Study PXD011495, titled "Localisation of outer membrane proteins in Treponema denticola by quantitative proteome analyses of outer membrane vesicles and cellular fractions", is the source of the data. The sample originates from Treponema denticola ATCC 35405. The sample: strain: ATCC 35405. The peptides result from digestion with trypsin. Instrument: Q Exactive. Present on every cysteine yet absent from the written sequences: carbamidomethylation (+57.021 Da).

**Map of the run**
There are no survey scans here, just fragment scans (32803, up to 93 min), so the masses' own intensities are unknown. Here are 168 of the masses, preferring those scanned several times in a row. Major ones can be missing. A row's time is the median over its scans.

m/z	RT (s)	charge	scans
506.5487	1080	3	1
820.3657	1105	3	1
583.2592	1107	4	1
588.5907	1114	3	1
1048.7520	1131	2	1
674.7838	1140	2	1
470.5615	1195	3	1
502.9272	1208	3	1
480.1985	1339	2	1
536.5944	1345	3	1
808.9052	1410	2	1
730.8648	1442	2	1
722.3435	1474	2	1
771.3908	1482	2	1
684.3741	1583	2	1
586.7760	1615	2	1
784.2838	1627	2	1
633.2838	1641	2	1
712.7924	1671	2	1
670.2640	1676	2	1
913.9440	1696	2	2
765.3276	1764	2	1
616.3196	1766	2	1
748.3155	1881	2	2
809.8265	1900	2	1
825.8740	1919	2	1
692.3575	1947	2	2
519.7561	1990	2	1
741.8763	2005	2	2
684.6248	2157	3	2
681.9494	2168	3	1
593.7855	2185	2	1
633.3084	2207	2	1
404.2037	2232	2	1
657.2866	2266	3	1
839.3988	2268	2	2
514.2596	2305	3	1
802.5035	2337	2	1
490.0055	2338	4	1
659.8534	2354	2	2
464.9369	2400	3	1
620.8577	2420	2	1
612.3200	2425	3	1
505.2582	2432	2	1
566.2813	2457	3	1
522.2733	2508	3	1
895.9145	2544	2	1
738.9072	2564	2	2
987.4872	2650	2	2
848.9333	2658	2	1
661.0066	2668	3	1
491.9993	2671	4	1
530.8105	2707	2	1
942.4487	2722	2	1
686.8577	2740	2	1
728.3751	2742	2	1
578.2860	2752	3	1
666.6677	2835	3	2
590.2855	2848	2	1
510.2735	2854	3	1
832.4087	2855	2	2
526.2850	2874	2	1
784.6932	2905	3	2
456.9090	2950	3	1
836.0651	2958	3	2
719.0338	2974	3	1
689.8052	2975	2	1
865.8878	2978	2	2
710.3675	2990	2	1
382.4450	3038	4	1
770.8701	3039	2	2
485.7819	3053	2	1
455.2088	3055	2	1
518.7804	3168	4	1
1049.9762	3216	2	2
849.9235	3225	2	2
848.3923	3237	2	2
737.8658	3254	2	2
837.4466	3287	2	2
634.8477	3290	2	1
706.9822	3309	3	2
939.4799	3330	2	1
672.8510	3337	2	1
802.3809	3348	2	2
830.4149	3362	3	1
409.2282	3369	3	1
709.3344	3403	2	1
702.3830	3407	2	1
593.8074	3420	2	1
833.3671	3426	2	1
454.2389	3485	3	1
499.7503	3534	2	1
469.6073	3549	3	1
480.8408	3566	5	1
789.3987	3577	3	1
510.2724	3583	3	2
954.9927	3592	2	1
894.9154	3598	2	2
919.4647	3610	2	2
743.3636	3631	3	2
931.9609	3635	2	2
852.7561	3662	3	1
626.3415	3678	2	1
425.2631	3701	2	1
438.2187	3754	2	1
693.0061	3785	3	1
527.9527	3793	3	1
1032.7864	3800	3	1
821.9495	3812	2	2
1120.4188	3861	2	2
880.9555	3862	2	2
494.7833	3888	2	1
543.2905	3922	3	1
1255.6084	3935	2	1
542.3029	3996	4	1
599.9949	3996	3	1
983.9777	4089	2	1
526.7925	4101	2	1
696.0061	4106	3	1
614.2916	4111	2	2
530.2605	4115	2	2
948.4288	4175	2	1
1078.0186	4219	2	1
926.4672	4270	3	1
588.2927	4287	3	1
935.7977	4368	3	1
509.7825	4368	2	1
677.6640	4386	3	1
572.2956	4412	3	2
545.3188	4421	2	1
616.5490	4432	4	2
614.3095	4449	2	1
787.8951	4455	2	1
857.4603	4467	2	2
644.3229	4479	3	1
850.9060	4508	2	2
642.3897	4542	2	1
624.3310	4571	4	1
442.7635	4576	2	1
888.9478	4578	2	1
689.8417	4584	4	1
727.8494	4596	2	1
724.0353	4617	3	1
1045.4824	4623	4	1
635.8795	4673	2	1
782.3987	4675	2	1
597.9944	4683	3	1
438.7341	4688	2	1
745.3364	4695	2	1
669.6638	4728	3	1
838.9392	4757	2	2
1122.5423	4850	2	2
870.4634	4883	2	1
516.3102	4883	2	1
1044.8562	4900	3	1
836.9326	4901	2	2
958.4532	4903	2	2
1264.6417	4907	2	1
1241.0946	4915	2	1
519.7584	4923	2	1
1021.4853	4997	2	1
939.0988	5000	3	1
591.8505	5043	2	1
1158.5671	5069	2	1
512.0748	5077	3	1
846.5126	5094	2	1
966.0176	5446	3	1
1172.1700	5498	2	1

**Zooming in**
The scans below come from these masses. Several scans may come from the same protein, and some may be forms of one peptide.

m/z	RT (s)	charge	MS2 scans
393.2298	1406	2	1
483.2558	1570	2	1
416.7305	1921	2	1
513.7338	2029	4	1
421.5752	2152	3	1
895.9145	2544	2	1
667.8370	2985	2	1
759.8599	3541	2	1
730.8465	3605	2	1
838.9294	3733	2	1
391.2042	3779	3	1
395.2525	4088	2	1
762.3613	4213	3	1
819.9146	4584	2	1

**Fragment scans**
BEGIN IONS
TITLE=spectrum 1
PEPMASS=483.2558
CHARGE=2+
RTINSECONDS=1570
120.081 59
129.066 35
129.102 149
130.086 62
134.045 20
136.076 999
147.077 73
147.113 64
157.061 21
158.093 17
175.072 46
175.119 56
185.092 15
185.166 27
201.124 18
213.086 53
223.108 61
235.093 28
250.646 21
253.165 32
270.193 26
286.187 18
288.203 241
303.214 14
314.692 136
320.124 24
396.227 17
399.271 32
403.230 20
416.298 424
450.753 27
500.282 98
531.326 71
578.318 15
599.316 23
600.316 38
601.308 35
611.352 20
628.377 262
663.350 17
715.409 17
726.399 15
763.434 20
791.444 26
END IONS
Candidates, best first:
- SSYPDIRK (prob. 99%)
Assignments: 147.113 [y1] | 303.214 [y2] | 416.298 [y3] | 531.326 [y4] | 628.377 [y5] | 314.692 [y5(2+)] | 791.444 [y6] | 396.227 [y6(2+)] | 175.072 [b2] | 129.102 [y1-18] | 130.086 [y1-17] | 286.187 [y2-17] | 399.271 [y3-17] | 611.352 [y5-17] | 157.061 [b2-18] | 320.124 [b3-18] | 147.077 [a2] | 185.092 [PD-28 internal] | 213.086 [PD internal] | 270.193 [IR internal] | 136.076 [imm Y]

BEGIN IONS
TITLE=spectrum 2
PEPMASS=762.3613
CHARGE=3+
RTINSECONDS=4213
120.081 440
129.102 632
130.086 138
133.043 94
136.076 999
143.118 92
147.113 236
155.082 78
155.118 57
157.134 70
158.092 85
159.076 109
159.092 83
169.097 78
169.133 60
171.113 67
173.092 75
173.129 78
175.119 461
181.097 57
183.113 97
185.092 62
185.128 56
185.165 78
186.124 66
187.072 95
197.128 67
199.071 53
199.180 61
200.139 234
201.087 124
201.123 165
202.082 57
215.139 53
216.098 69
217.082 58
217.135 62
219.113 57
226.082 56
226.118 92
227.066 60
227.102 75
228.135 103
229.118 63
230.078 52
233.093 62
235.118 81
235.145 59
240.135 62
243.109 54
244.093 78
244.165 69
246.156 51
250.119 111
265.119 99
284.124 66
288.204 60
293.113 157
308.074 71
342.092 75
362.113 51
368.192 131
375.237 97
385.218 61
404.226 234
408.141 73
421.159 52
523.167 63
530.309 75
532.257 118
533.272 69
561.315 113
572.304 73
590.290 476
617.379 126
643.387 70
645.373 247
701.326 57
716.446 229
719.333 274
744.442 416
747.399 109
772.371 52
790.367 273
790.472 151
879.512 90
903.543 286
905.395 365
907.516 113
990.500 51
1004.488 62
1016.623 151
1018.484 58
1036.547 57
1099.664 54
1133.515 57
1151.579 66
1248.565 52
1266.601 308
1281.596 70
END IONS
Candidates, best first:
- IRDFLVYEDDLDAEGESAAR selected as M+1 (prob. 99%)
Assignments: 175.119 [y1] | 246.156 [y2] | 404.226 [y4] | 533.272 [y5] | 590.290 [y6] | 719.333 [y7] | 790.367 [y8] | 905.395 [y9] | 1018.484 [y10] | 1133.515 [y11] | 385.218 [b3] | 645.373 [b5] | 744.442 [b6] | 907.516 [b7] | 1036.547 [b8] | 1151.579 [b9] | 1266.601 [b10] | 158.092 [y1-17] | 701.326 [y7-18] | 368.192 [b3-17] | 617.379 [a5] | 716.446 [a6] | 879.512 [a7] | 159.076 [SA internal] | 173.092 [AE-28 internal] | 187.072 [DA internal] | 199.071 [ES-18 internal] | 201.087 [AE internal] | 201.123 [DL-28 internal] | 217.082 [ES internal] | 229.118 [DL internal] | 265.119 [YE-28 internal] | 293.113 [YE internal] | 408.141 [YED internal] | 523.167 [YEDD internal] | 120.081 [imm F] | 136.076 [imm Y]

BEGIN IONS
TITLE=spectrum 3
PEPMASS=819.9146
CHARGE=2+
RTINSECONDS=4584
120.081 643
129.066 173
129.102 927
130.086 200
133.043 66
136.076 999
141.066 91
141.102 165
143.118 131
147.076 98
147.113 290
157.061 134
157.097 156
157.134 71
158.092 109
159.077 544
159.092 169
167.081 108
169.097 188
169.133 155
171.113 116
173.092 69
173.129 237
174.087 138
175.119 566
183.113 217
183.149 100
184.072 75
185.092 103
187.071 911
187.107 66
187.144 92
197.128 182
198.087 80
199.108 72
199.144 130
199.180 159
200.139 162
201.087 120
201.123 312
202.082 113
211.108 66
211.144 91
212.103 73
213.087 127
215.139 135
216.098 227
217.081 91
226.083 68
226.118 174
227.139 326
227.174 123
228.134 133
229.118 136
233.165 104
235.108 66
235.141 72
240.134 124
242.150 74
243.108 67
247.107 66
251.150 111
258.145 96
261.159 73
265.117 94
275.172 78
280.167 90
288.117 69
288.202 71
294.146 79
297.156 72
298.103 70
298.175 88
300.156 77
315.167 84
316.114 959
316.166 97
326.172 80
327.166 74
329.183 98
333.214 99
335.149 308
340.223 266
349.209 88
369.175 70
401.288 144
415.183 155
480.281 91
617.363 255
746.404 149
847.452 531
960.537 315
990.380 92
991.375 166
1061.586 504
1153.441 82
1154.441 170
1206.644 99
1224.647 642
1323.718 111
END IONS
Candidates, best first:
- DAEVYTITESELLR (prob. 99%)
Assignments: 175.119 [y1] | 288.202 [y2] | 401.288 [y3] | 617.363 [y5] | 746.404 [y6] | 847.452 [y7] | 960.537 [y8] | 1061.586 [y9] | 1224.647 [y10] | 1323.718 [y11] | 187.071 [b2] | 316.114 [b3] | 415.183 [b4] | 158.092 [y1-17] | 1206.644 [y10-18] | 298.103 [b3-18] | 159.077 [a2] | 288.117 [a3] | 300.156 [AEV internal] | 136.076 [imm Y]

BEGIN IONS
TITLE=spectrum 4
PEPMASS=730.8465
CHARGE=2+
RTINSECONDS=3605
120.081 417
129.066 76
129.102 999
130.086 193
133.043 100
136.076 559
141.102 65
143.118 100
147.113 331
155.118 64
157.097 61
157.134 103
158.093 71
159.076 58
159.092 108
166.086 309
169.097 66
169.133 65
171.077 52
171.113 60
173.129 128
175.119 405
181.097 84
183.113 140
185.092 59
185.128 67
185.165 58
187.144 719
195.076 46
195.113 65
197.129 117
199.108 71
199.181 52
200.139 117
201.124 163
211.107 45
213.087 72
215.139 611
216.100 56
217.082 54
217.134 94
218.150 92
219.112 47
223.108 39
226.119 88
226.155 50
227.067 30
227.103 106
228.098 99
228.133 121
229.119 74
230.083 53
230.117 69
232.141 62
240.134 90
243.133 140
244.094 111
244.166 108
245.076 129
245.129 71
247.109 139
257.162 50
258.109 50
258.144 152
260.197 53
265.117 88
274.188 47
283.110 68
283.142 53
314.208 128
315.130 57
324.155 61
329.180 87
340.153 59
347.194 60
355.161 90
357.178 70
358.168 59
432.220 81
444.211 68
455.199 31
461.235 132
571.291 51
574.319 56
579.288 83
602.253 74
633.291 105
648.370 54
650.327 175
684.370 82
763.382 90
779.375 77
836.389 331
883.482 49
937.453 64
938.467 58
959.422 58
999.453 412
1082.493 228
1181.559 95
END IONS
Candidates, best first:
- TLVM(ox)YGEAFGAER selected as M+1 (prob. 99%)
Assignments: 175.119 [y1] | 432.220 [y4] | 579.288 [y5] | 650.327 [y6] | 779.375 [y7] | 836.389 [y8] | 999.453 [y9] | 215.139 [b2] | 314.208 [b3] | 158.093 [y1-17] | 358.168 [y3-17] | 1082.493 [y10-64] | 1181.559 [y11-64] | 197.129 [b2-18] | 187.144 [a2] | 258.109 [GEA internal] | 120.081 [imm F] | 136.076 [imm Y]

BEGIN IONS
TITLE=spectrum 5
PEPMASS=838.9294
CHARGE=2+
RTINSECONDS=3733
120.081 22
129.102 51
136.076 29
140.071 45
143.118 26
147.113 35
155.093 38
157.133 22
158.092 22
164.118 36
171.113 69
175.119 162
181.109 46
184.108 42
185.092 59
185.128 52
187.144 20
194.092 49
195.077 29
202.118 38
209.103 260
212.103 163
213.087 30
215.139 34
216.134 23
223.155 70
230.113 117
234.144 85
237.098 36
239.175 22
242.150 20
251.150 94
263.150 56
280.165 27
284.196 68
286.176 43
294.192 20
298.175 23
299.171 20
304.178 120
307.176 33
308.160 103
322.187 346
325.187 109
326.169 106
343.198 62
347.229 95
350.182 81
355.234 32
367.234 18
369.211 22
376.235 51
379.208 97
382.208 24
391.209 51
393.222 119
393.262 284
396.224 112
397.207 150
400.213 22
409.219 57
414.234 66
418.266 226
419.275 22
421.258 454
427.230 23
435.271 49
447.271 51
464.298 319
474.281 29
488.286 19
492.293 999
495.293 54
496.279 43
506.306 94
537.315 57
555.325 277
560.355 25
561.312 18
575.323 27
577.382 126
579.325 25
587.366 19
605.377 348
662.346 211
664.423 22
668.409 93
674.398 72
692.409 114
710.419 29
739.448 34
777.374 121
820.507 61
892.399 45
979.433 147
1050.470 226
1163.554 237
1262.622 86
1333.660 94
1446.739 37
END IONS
Candidates, best first:
- QTIAVLASDDSSALER selected as M+1 (prob. 99%)
Assignments: 175.119 [y1] | 488.286 [y4] | 662.346 [y6] | 777.374 [y7] | 892.399 [y8] | 979.433 [y9] | 1050.470 [y10] | 1163.554 [y11] | 1262.622 [y12] | 1333.660 [y13] | 1446.739 [y14] | 230.113 [b2] | 343.198 [b3] | 414.234 [b4] | 158.092 [y1-17] | 212.103 [b2-18] | 213.087 [b2-17] | 325.187 [b3-18] | 326.169 [b3-17] | 396.224 [b4-18] | 397.207 [b4-17] | 495.293 [b5-18] | 496.279 [b5-17] | 202.118 [a2] | 284.196 [IAV internal] | 286.176 [TIA internal] | 355.234 [AVLA internal]

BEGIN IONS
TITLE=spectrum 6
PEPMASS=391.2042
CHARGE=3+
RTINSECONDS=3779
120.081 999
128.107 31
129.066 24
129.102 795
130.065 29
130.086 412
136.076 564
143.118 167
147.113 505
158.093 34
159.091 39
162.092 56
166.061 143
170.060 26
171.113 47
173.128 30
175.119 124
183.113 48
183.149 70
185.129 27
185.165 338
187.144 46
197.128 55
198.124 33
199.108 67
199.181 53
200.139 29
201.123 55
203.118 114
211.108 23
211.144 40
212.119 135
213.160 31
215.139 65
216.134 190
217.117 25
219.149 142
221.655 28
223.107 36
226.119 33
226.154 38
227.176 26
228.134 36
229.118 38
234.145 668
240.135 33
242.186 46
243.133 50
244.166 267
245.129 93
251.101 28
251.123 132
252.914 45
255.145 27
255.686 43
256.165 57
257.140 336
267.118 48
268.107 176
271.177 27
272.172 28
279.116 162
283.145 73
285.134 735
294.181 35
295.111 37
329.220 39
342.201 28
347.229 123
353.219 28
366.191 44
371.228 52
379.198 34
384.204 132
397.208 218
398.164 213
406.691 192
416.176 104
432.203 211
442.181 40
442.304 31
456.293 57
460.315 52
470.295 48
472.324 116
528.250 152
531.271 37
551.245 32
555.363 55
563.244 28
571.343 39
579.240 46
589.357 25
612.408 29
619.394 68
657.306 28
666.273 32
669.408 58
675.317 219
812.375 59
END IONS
Candidates, best first:
- LVFHFMYSK (prob. 99%)
Assignments: 147.113 [y1] | 234.145 [y2] | 397.208 [y3] | 199.108 [y3(2+)] | 528.250 [y4] | 675.317 [y5] | 812.375 [y6] | 406.691 [y6(2+)] | 213.160 [b2] | 129.102 [y1-18] | 130.086 [y1-17] | 216.134 [y2-18] | 217.117 [y2-17] | 379.198 [y3-18] | 657.306 [y5-18] | 185.165 [a2] | 223.107 [YS-28 internal] | 251.101 [YS internal] | 251.123 [FM-28 internal] | 257.140 [FH-28 internal] | 267.118 [MY-28 internal] | 279.116 [FM internal] | 285.134 [FH internal] | 295.111 [MY internal] | 384.204 [VFH internal] | 416.176 [HFM internal] | 432.203 [FHF internal] | 442.181 [FMY internal] | 531.271 [VFHF internal] | 563.244 [FHFM internal] | 579.240 [HFMY internal] | 120.081 [imm F] | 136.076 [imm Y]
Probable second peptide in the scan: LKEVLEILSK (3+, m/z 391.25): 242.186 [b2] | 347.229 [y3] | 371.228 [b3] | 460.315 [y4] | 470.295 [b4] | 589.357 [y5]

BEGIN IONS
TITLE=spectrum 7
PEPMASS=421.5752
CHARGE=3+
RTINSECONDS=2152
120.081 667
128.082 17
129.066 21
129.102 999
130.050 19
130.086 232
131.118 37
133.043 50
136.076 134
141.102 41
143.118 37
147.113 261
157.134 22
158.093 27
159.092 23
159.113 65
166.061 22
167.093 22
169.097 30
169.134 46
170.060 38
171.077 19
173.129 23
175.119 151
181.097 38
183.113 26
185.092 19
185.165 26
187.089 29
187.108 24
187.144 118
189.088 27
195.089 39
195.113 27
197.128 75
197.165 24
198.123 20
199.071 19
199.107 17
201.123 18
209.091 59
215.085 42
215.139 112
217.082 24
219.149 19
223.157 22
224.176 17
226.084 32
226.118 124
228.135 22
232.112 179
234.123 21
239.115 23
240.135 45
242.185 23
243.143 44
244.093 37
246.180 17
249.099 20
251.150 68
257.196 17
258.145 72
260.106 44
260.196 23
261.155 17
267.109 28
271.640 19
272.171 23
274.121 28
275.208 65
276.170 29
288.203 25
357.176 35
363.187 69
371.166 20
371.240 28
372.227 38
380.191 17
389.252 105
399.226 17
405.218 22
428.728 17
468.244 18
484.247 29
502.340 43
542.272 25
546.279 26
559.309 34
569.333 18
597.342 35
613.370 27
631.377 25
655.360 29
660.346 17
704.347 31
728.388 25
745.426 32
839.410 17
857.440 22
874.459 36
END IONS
Candidates, best first:
- FKLENELNKK (prob. 99%)
Assignments: 147.113 [y1] | 275.208 [y2] | 502.340 [y4] | 631.377 [y5] | 745.426 [y6] | 276.170 [b2] | 389.252 [b3] | 874.459 [b7] | 129.102 [y1-18] | 130.086 [y1-17] | 257.196 [y2-18] | 613.370 [y5-18] | 728.388 [y6-17] | 371.240 [b3-18] | 372.227 [b3-17] | 857.440 [b7-17] | 428.728 [b7-18(2+)] | 357.176 [LEN internal] | 120.081 [imm F]

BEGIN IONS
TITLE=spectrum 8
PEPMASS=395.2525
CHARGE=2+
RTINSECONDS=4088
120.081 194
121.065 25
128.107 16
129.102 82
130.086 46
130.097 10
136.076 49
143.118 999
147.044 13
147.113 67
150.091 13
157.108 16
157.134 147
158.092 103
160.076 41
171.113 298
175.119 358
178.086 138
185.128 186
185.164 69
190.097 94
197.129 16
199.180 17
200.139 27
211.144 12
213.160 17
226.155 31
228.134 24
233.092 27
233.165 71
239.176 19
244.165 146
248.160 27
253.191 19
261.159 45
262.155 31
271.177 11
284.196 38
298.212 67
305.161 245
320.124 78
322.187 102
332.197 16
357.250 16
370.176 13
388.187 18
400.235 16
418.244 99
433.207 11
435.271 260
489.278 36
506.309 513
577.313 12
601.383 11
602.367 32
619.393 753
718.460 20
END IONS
Candidates, best first:
- AVLALFR (prob. 98%)
Assignments: 175.119 [y1] | 322.187 [y2] | 435.271 [y3] | 506.309 [y4] | 619.393 [y5] | 718.460 [y6] | 171.113 [b2] | 284.196 [b3] | 157.108 [y1-18] | 158.092 [y1-17] | 305.161 [y2-17] | 418.244 [y3-17] | 489.278 [y4-17] | 602.367 [y5-17] | 143.118 [a2] | 157.134 [LA-28 internal] | 185.128 [LA internal] | 185.164 [VL-28 internal] | 213.160 [VL internal] | 233.165 [LF-28 internal] | 261.159 [LF internal] | 298.212 [LAL internal] | 332.197 [ALF internal] | 120.081 [imm F]

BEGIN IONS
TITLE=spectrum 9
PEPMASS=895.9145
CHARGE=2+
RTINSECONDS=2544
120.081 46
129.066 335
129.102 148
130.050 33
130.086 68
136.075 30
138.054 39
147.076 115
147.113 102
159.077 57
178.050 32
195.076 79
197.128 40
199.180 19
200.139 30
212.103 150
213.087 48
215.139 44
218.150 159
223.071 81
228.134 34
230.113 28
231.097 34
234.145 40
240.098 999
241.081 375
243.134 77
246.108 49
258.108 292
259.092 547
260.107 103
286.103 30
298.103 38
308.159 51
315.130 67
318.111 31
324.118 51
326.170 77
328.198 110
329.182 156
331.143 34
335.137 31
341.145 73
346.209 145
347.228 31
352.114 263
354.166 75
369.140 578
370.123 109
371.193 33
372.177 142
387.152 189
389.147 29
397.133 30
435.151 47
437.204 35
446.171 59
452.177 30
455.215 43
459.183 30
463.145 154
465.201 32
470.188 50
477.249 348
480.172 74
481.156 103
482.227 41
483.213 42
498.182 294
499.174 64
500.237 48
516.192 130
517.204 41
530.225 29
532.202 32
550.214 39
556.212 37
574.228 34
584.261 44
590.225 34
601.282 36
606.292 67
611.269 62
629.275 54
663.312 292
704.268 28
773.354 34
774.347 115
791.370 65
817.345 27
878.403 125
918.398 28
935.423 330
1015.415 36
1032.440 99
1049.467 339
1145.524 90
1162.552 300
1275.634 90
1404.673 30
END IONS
Candidates, best first:
- EQEEILNGSQGEMQAK (prob. 99%)
Assignments: 147.113 [y1] | 218.150 [y2] | 346.209 [y3] | 477.249 [y4] | 606.292 [y5] | 663.312 [y6] | 791.370 [y7] | 878.403 [y8] | 935.423 [y9] | 1049.467 [y10] | 1162.552 [y11] | 1275.634 [y12] | 1404.673 [y13] | 258.108 [b2] | 387.152 [b3] | 516.192 [b4] | 629.275 [b5] | 129.102 [y1-18] | 130.086 [y1-17] | 200.139 [y2-18] | 328.198 [y3-18] | 329.182 [y3-17] | 773.354 [y7-18] | 774.347 [y7-17] | 918.398 [y9-17] | 1032.440 [y10-17] | 1145.524 [y11-17] | 240.098 [b2-18] | 241.081 [b2-17] | 369.140 [b3-18] | 370.123 [b3-17] | 498.182 [b4-18] | 611.269 [b5-18] | 230.113 [a2] | 601.282 [a5] | 215.139 [EI-28 internal] | 228.134 [LN internal] | 231.097 [EE-28 internal] | 243.134 [EI internal] | 259.092 [EE internal] | 260.107 [MQ internal] | 315.130 [QGE internal] | 318.111 [GEM internal] | 331.143 [MQA internal] | 354.166 [EEI-18 internal] | 372.177 [EEI internal] | 389.147 [EMQ internal] | 446.171 [QGEM internal] | 500.237 [QEEI internal]

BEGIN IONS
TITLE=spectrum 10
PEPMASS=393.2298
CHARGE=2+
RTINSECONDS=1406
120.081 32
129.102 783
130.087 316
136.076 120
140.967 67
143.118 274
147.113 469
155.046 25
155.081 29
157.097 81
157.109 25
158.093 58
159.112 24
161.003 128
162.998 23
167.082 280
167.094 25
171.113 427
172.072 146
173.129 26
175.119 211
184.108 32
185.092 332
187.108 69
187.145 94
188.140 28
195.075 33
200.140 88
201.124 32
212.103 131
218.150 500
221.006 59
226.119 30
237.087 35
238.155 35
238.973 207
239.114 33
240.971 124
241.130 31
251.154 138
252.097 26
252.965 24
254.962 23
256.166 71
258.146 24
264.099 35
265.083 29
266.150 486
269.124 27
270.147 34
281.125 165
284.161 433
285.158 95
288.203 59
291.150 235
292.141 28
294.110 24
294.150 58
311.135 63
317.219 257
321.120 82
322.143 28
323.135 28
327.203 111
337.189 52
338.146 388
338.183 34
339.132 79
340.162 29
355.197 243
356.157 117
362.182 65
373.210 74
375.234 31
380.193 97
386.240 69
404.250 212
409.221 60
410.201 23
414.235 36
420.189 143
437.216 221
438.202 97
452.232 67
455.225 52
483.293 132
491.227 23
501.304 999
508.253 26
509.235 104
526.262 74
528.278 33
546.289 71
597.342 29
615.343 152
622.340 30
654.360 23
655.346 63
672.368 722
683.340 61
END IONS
Candidates, best first:
- IGNPSVAK (prob. 99%)
Assignments: 147.113 [y1] | 218.150 [y2] | 317.219 [y3] | 404.250 [y4] | 501.304 [y5] | 251.154 [y5(2+)] | 615.343 [y6] | 672.368 [y7] | 171.113 [b2] | 285.158 [b3] | 129.102 [y1-18] | 130.087 [y1-17] | 200.140 [y2-18] | 201.124 [y2-17] | 386.240 [y4-18] | 483.293 [y5-18] | 597.342 [y6-18] | 654.360 [y7-18] | 655.346 [y7-17] | 143.118 [a2] | 258.146 [SVA internal] | 266.150 [PSV-18 internal] | 269.124 [GNP internal] | 284.161 [PSV internal] | 355.197 [PSVA internal] | 356.157 [GNPS internal]

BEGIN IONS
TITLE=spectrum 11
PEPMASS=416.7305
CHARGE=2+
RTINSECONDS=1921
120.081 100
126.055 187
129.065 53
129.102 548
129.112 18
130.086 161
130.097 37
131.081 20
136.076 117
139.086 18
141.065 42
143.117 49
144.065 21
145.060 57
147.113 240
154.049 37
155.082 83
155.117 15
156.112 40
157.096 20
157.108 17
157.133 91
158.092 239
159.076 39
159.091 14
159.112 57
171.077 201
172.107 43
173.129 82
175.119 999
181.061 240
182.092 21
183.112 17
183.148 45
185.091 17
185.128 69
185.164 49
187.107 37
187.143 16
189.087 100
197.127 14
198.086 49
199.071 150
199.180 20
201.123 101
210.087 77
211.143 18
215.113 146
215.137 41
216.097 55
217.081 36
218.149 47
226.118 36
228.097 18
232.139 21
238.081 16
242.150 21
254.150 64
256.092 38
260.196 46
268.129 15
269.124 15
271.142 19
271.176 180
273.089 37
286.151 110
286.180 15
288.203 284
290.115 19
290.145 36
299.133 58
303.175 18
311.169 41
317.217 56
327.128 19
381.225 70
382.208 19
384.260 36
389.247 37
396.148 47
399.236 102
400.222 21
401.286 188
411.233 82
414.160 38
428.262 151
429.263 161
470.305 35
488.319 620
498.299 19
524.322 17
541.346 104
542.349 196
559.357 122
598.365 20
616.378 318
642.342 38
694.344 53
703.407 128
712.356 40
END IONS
Candidates, best first:
- ESGASLIR (prob. 99%)
Assignments: 175.119 [y1] | 288.203 [y2] | 401.286 [y3] | 488.319 [y4] | 559.357 [y5] | 616.378 [y6] | 703.407 [y7] | 217.081 [b2] | 157.108 [y1-18] | 158.092 [y1-17] | 271.176 [y2-17] | 384.260 [y3-17] | 470.305 [y4-18] | 541.346 [y5-18] | 598.365 [y6-18] | 199.071 [b2-18] | 256.092 [b3-18] | 327.128 [b4-18] | 414.160 [b5-18] | 189.087 [a2] | 129.065 [GA internal] | 131.081 [AS-28 internal] | 141.065 [AS-18 internal] | 145.060 [SG internal] | 159.076 [AS internal] | 173.129 [SL-28 internal] | 183.112 [SL-18 internal] | 198.086 [SGA-18 internal] | 201.123 [SL internal] | 216.097 [SGA internal] | 129.112 [imm R]

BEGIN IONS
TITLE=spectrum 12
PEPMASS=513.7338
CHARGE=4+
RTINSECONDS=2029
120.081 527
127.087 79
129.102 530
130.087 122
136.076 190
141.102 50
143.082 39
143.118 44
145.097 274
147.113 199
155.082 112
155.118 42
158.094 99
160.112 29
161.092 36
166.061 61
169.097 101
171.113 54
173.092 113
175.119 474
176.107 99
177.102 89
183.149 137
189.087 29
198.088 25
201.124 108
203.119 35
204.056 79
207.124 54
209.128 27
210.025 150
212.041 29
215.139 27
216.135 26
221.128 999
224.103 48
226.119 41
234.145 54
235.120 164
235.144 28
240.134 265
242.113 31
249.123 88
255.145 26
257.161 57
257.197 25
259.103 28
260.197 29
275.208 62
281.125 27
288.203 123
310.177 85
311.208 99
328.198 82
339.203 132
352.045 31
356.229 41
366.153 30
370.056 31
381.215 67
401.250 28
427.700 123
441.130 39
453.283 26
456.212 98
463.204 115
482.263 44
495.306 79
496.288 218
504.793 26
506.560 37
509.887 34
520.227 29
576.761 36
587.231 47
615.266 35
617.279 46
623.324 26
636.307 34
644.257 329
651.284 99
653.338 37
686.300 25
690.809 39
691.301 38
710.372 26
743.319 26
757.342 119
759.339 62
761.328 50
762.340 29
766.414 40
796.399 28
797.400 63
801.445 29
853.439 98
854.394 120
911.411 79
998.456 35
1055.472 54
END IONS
Candidates, best first: no reliable match

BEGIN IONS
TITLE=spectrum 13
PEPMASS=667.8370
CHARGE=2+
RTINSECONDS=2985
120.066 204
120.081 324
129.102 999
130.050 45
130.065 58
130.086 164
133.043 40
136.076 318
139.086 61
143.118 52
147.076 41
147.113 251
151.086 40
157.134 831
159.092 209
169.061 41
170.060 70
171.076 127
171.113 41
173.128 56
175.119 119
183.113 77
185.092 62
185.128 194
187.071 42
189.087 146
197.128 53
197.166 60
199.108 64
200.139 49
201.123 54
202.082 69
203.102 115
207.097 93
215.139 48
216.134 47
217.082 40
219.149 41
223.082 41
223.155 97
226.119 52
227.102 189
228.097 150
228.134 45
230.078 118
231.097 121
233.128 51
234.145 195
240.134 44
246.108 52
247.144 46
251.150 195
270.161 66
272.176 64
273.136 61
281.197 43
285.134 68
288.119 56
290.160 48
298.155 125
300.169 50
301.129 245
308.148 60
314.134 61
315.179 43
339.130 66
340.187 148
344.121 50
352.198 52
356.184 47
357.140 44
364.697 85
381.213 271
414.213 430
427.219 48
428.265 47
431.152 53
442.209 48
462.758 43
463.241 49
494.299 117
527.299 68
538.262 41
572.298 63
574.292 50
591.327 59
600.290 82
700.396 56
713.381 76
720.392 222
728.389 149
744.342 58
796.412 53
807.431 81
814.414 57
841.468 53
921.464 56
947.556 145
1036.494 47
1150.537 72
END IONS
Candidates, best first:
- AINDNSPEIFSK (prob. 90%)
Assignments: 147.113 [y1] | 234.145 [y2] | 381.213 [y3] | 494.299 [y4] | 720.392 [y6] | 807.431 [y7] | 921.464 [y8] | 1036.494 [y9] | 1150.537 [y10] | 185.128 [b2] | 129.102 [y1-18] | 130.086 [y1-17] | 216.134 [y2-18] | 157.134 [a2] | 314.134 [SPE internal] | 340.187 [PEI internal] | 344.121 [NDN internal] | 427.219 [SPEI internal] | 431.152 [NDNS internal] | 120.081 [imm F]

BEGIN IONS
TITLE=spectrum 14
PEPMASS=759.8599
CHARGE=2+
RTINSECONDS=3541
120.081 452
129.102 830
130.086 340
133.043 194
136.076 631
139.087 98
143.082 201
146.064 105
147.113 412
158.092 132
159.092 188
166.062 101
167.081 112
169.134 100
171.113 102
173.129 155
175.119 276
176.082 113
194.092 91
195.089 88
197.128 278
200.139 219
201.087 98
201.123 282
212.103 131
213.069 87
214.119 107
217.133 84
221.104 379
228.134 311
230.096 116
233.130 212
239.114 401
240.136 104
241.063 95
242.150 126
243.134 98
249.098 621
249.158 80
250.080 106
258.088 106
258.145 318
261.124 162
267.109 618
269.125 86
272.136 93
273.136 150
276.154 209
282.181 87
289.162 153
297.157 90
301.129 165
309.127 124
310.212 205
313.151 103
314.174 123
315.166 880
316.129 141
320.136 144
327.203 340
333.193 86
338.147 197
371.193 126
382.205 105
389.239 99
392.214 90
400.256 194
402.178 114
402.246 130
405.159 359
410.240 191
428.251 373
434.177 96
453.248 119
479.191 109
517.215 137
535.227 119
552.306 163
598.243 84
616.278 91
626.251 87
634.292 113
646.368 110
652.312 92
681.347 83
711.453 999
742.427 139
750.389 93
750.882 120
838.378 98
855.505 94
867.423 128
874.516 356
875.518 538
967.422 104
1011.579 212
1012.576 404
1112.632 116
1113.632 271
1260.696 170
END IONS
Candidates, best first:
- EHANTVWEYIEK (prob. 90%)
Assignments: 147.113 [y1] | 276.154 [y2] | 389.239 [y3] | 552.306 [y4] | 681.347 [y5] | 867.423 [y6] | 267.109 [b2] | 338.147 [b3] | 652.312 [b6] | 838.378 [b7] | 967.422 [b8] | 129.102 [y1-18] | 130.086 [y1-17] | 258.145 [y2-18] | 249.098 [b2-18] | 320.136 [b3-18] | 434.177 [b4-18] | 535.227 [b5-18] | 634.292 [b6-18] | 239.114 [a2] | 297.157 [NTV-18 internal] | 315.166 [NTV internal] | 479.191 [WEY internal] | 136.076 [imm Y] | 159.092 [imm W]
Probable second peptide in the scan: CPFTHYPVIIGGR (2+, m/z 758.89): 175.119 [y1] | 289.162 [y3] | 402.246 [y4] | 405.159 [b3] | 711.453 [y7] | 874.516 [y8] | 1011.579 [y9]

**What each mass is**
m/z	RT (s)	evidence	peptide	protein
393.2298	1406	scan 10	IGNPSVAK	LytR family transcriptional regulator (Q73LW6)
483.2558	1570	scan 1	SSYPDIRK	Phosphomevalonate dehydratase large subunit-like domain-containing protein (Q73KL1)
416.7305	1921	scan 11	ESGASLIR	Phosphomevalonate dehydratase large subunit-like domain-containing protein (Q73KL1)
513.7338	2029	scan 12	unknown	-
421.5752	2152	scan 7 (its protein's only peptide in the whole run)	FKLENELNKK	ABC transporter, ATP-binding protein (Q73PU4) (rests on one peptide)
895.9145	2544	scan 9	EQEEILNGSQGEMQAK	Phosphomevalonate dehydratase large subunit-like domain-containing protein (Q73KL1)
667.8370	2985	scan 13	AINDNSPEIFSK	LytR family transcriptional regulator (Q73LW6)
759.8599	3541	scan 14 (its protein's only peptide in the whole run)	EHANTVWEYIEK	gbsA (rests on one peptide)
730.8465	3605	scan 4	TLVM(ox)YGEAFGAER selected as M+1	Phosphomevalonate dehydratase large subunit-like domain-containing protein (Q73KL1)
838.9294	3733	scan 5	QTIAVLASDDSSALER selected as M+1	LytR family transcriptional regulator (Q73LW6)
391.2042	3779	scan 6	LVFHFMYSK	Phosphomevalonate dehydratase large subunit-like domain-containing protein (Q73KL1)
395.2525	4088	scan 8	AVLALFR	LytR family transcriptional regulator (Q73LW6)
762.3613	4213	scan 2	IRDFLVYEDDLDAEGESAAR selected as M+1	LytR family transcriptional regulator (Q73LW6)
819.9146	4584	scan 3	DAEVYTITESELLR	Phosphomevalonate dehydratase large subunit-like domain-containing protein (Q73KL1)

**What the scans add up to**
- Scans 1, 3, 4, 6, 9 and 11: 6 peptides of Phosphomevalonate dehydratase large subunit-like domain-containing protein (TDE_2207, Q73KL1). These scans cover residues 6-21, 25-37, 97-105, 270-277, 279-292 and 295-302 of its 422 residues.
- Scans 2, 5, 8, 10 and 13: 5 peptides of LytR family transcriptional regulator (TDE_1746, Q73LW6). These scans cover residues 173-192, 196-214, 281-296 and 345-352 of its 413 residues.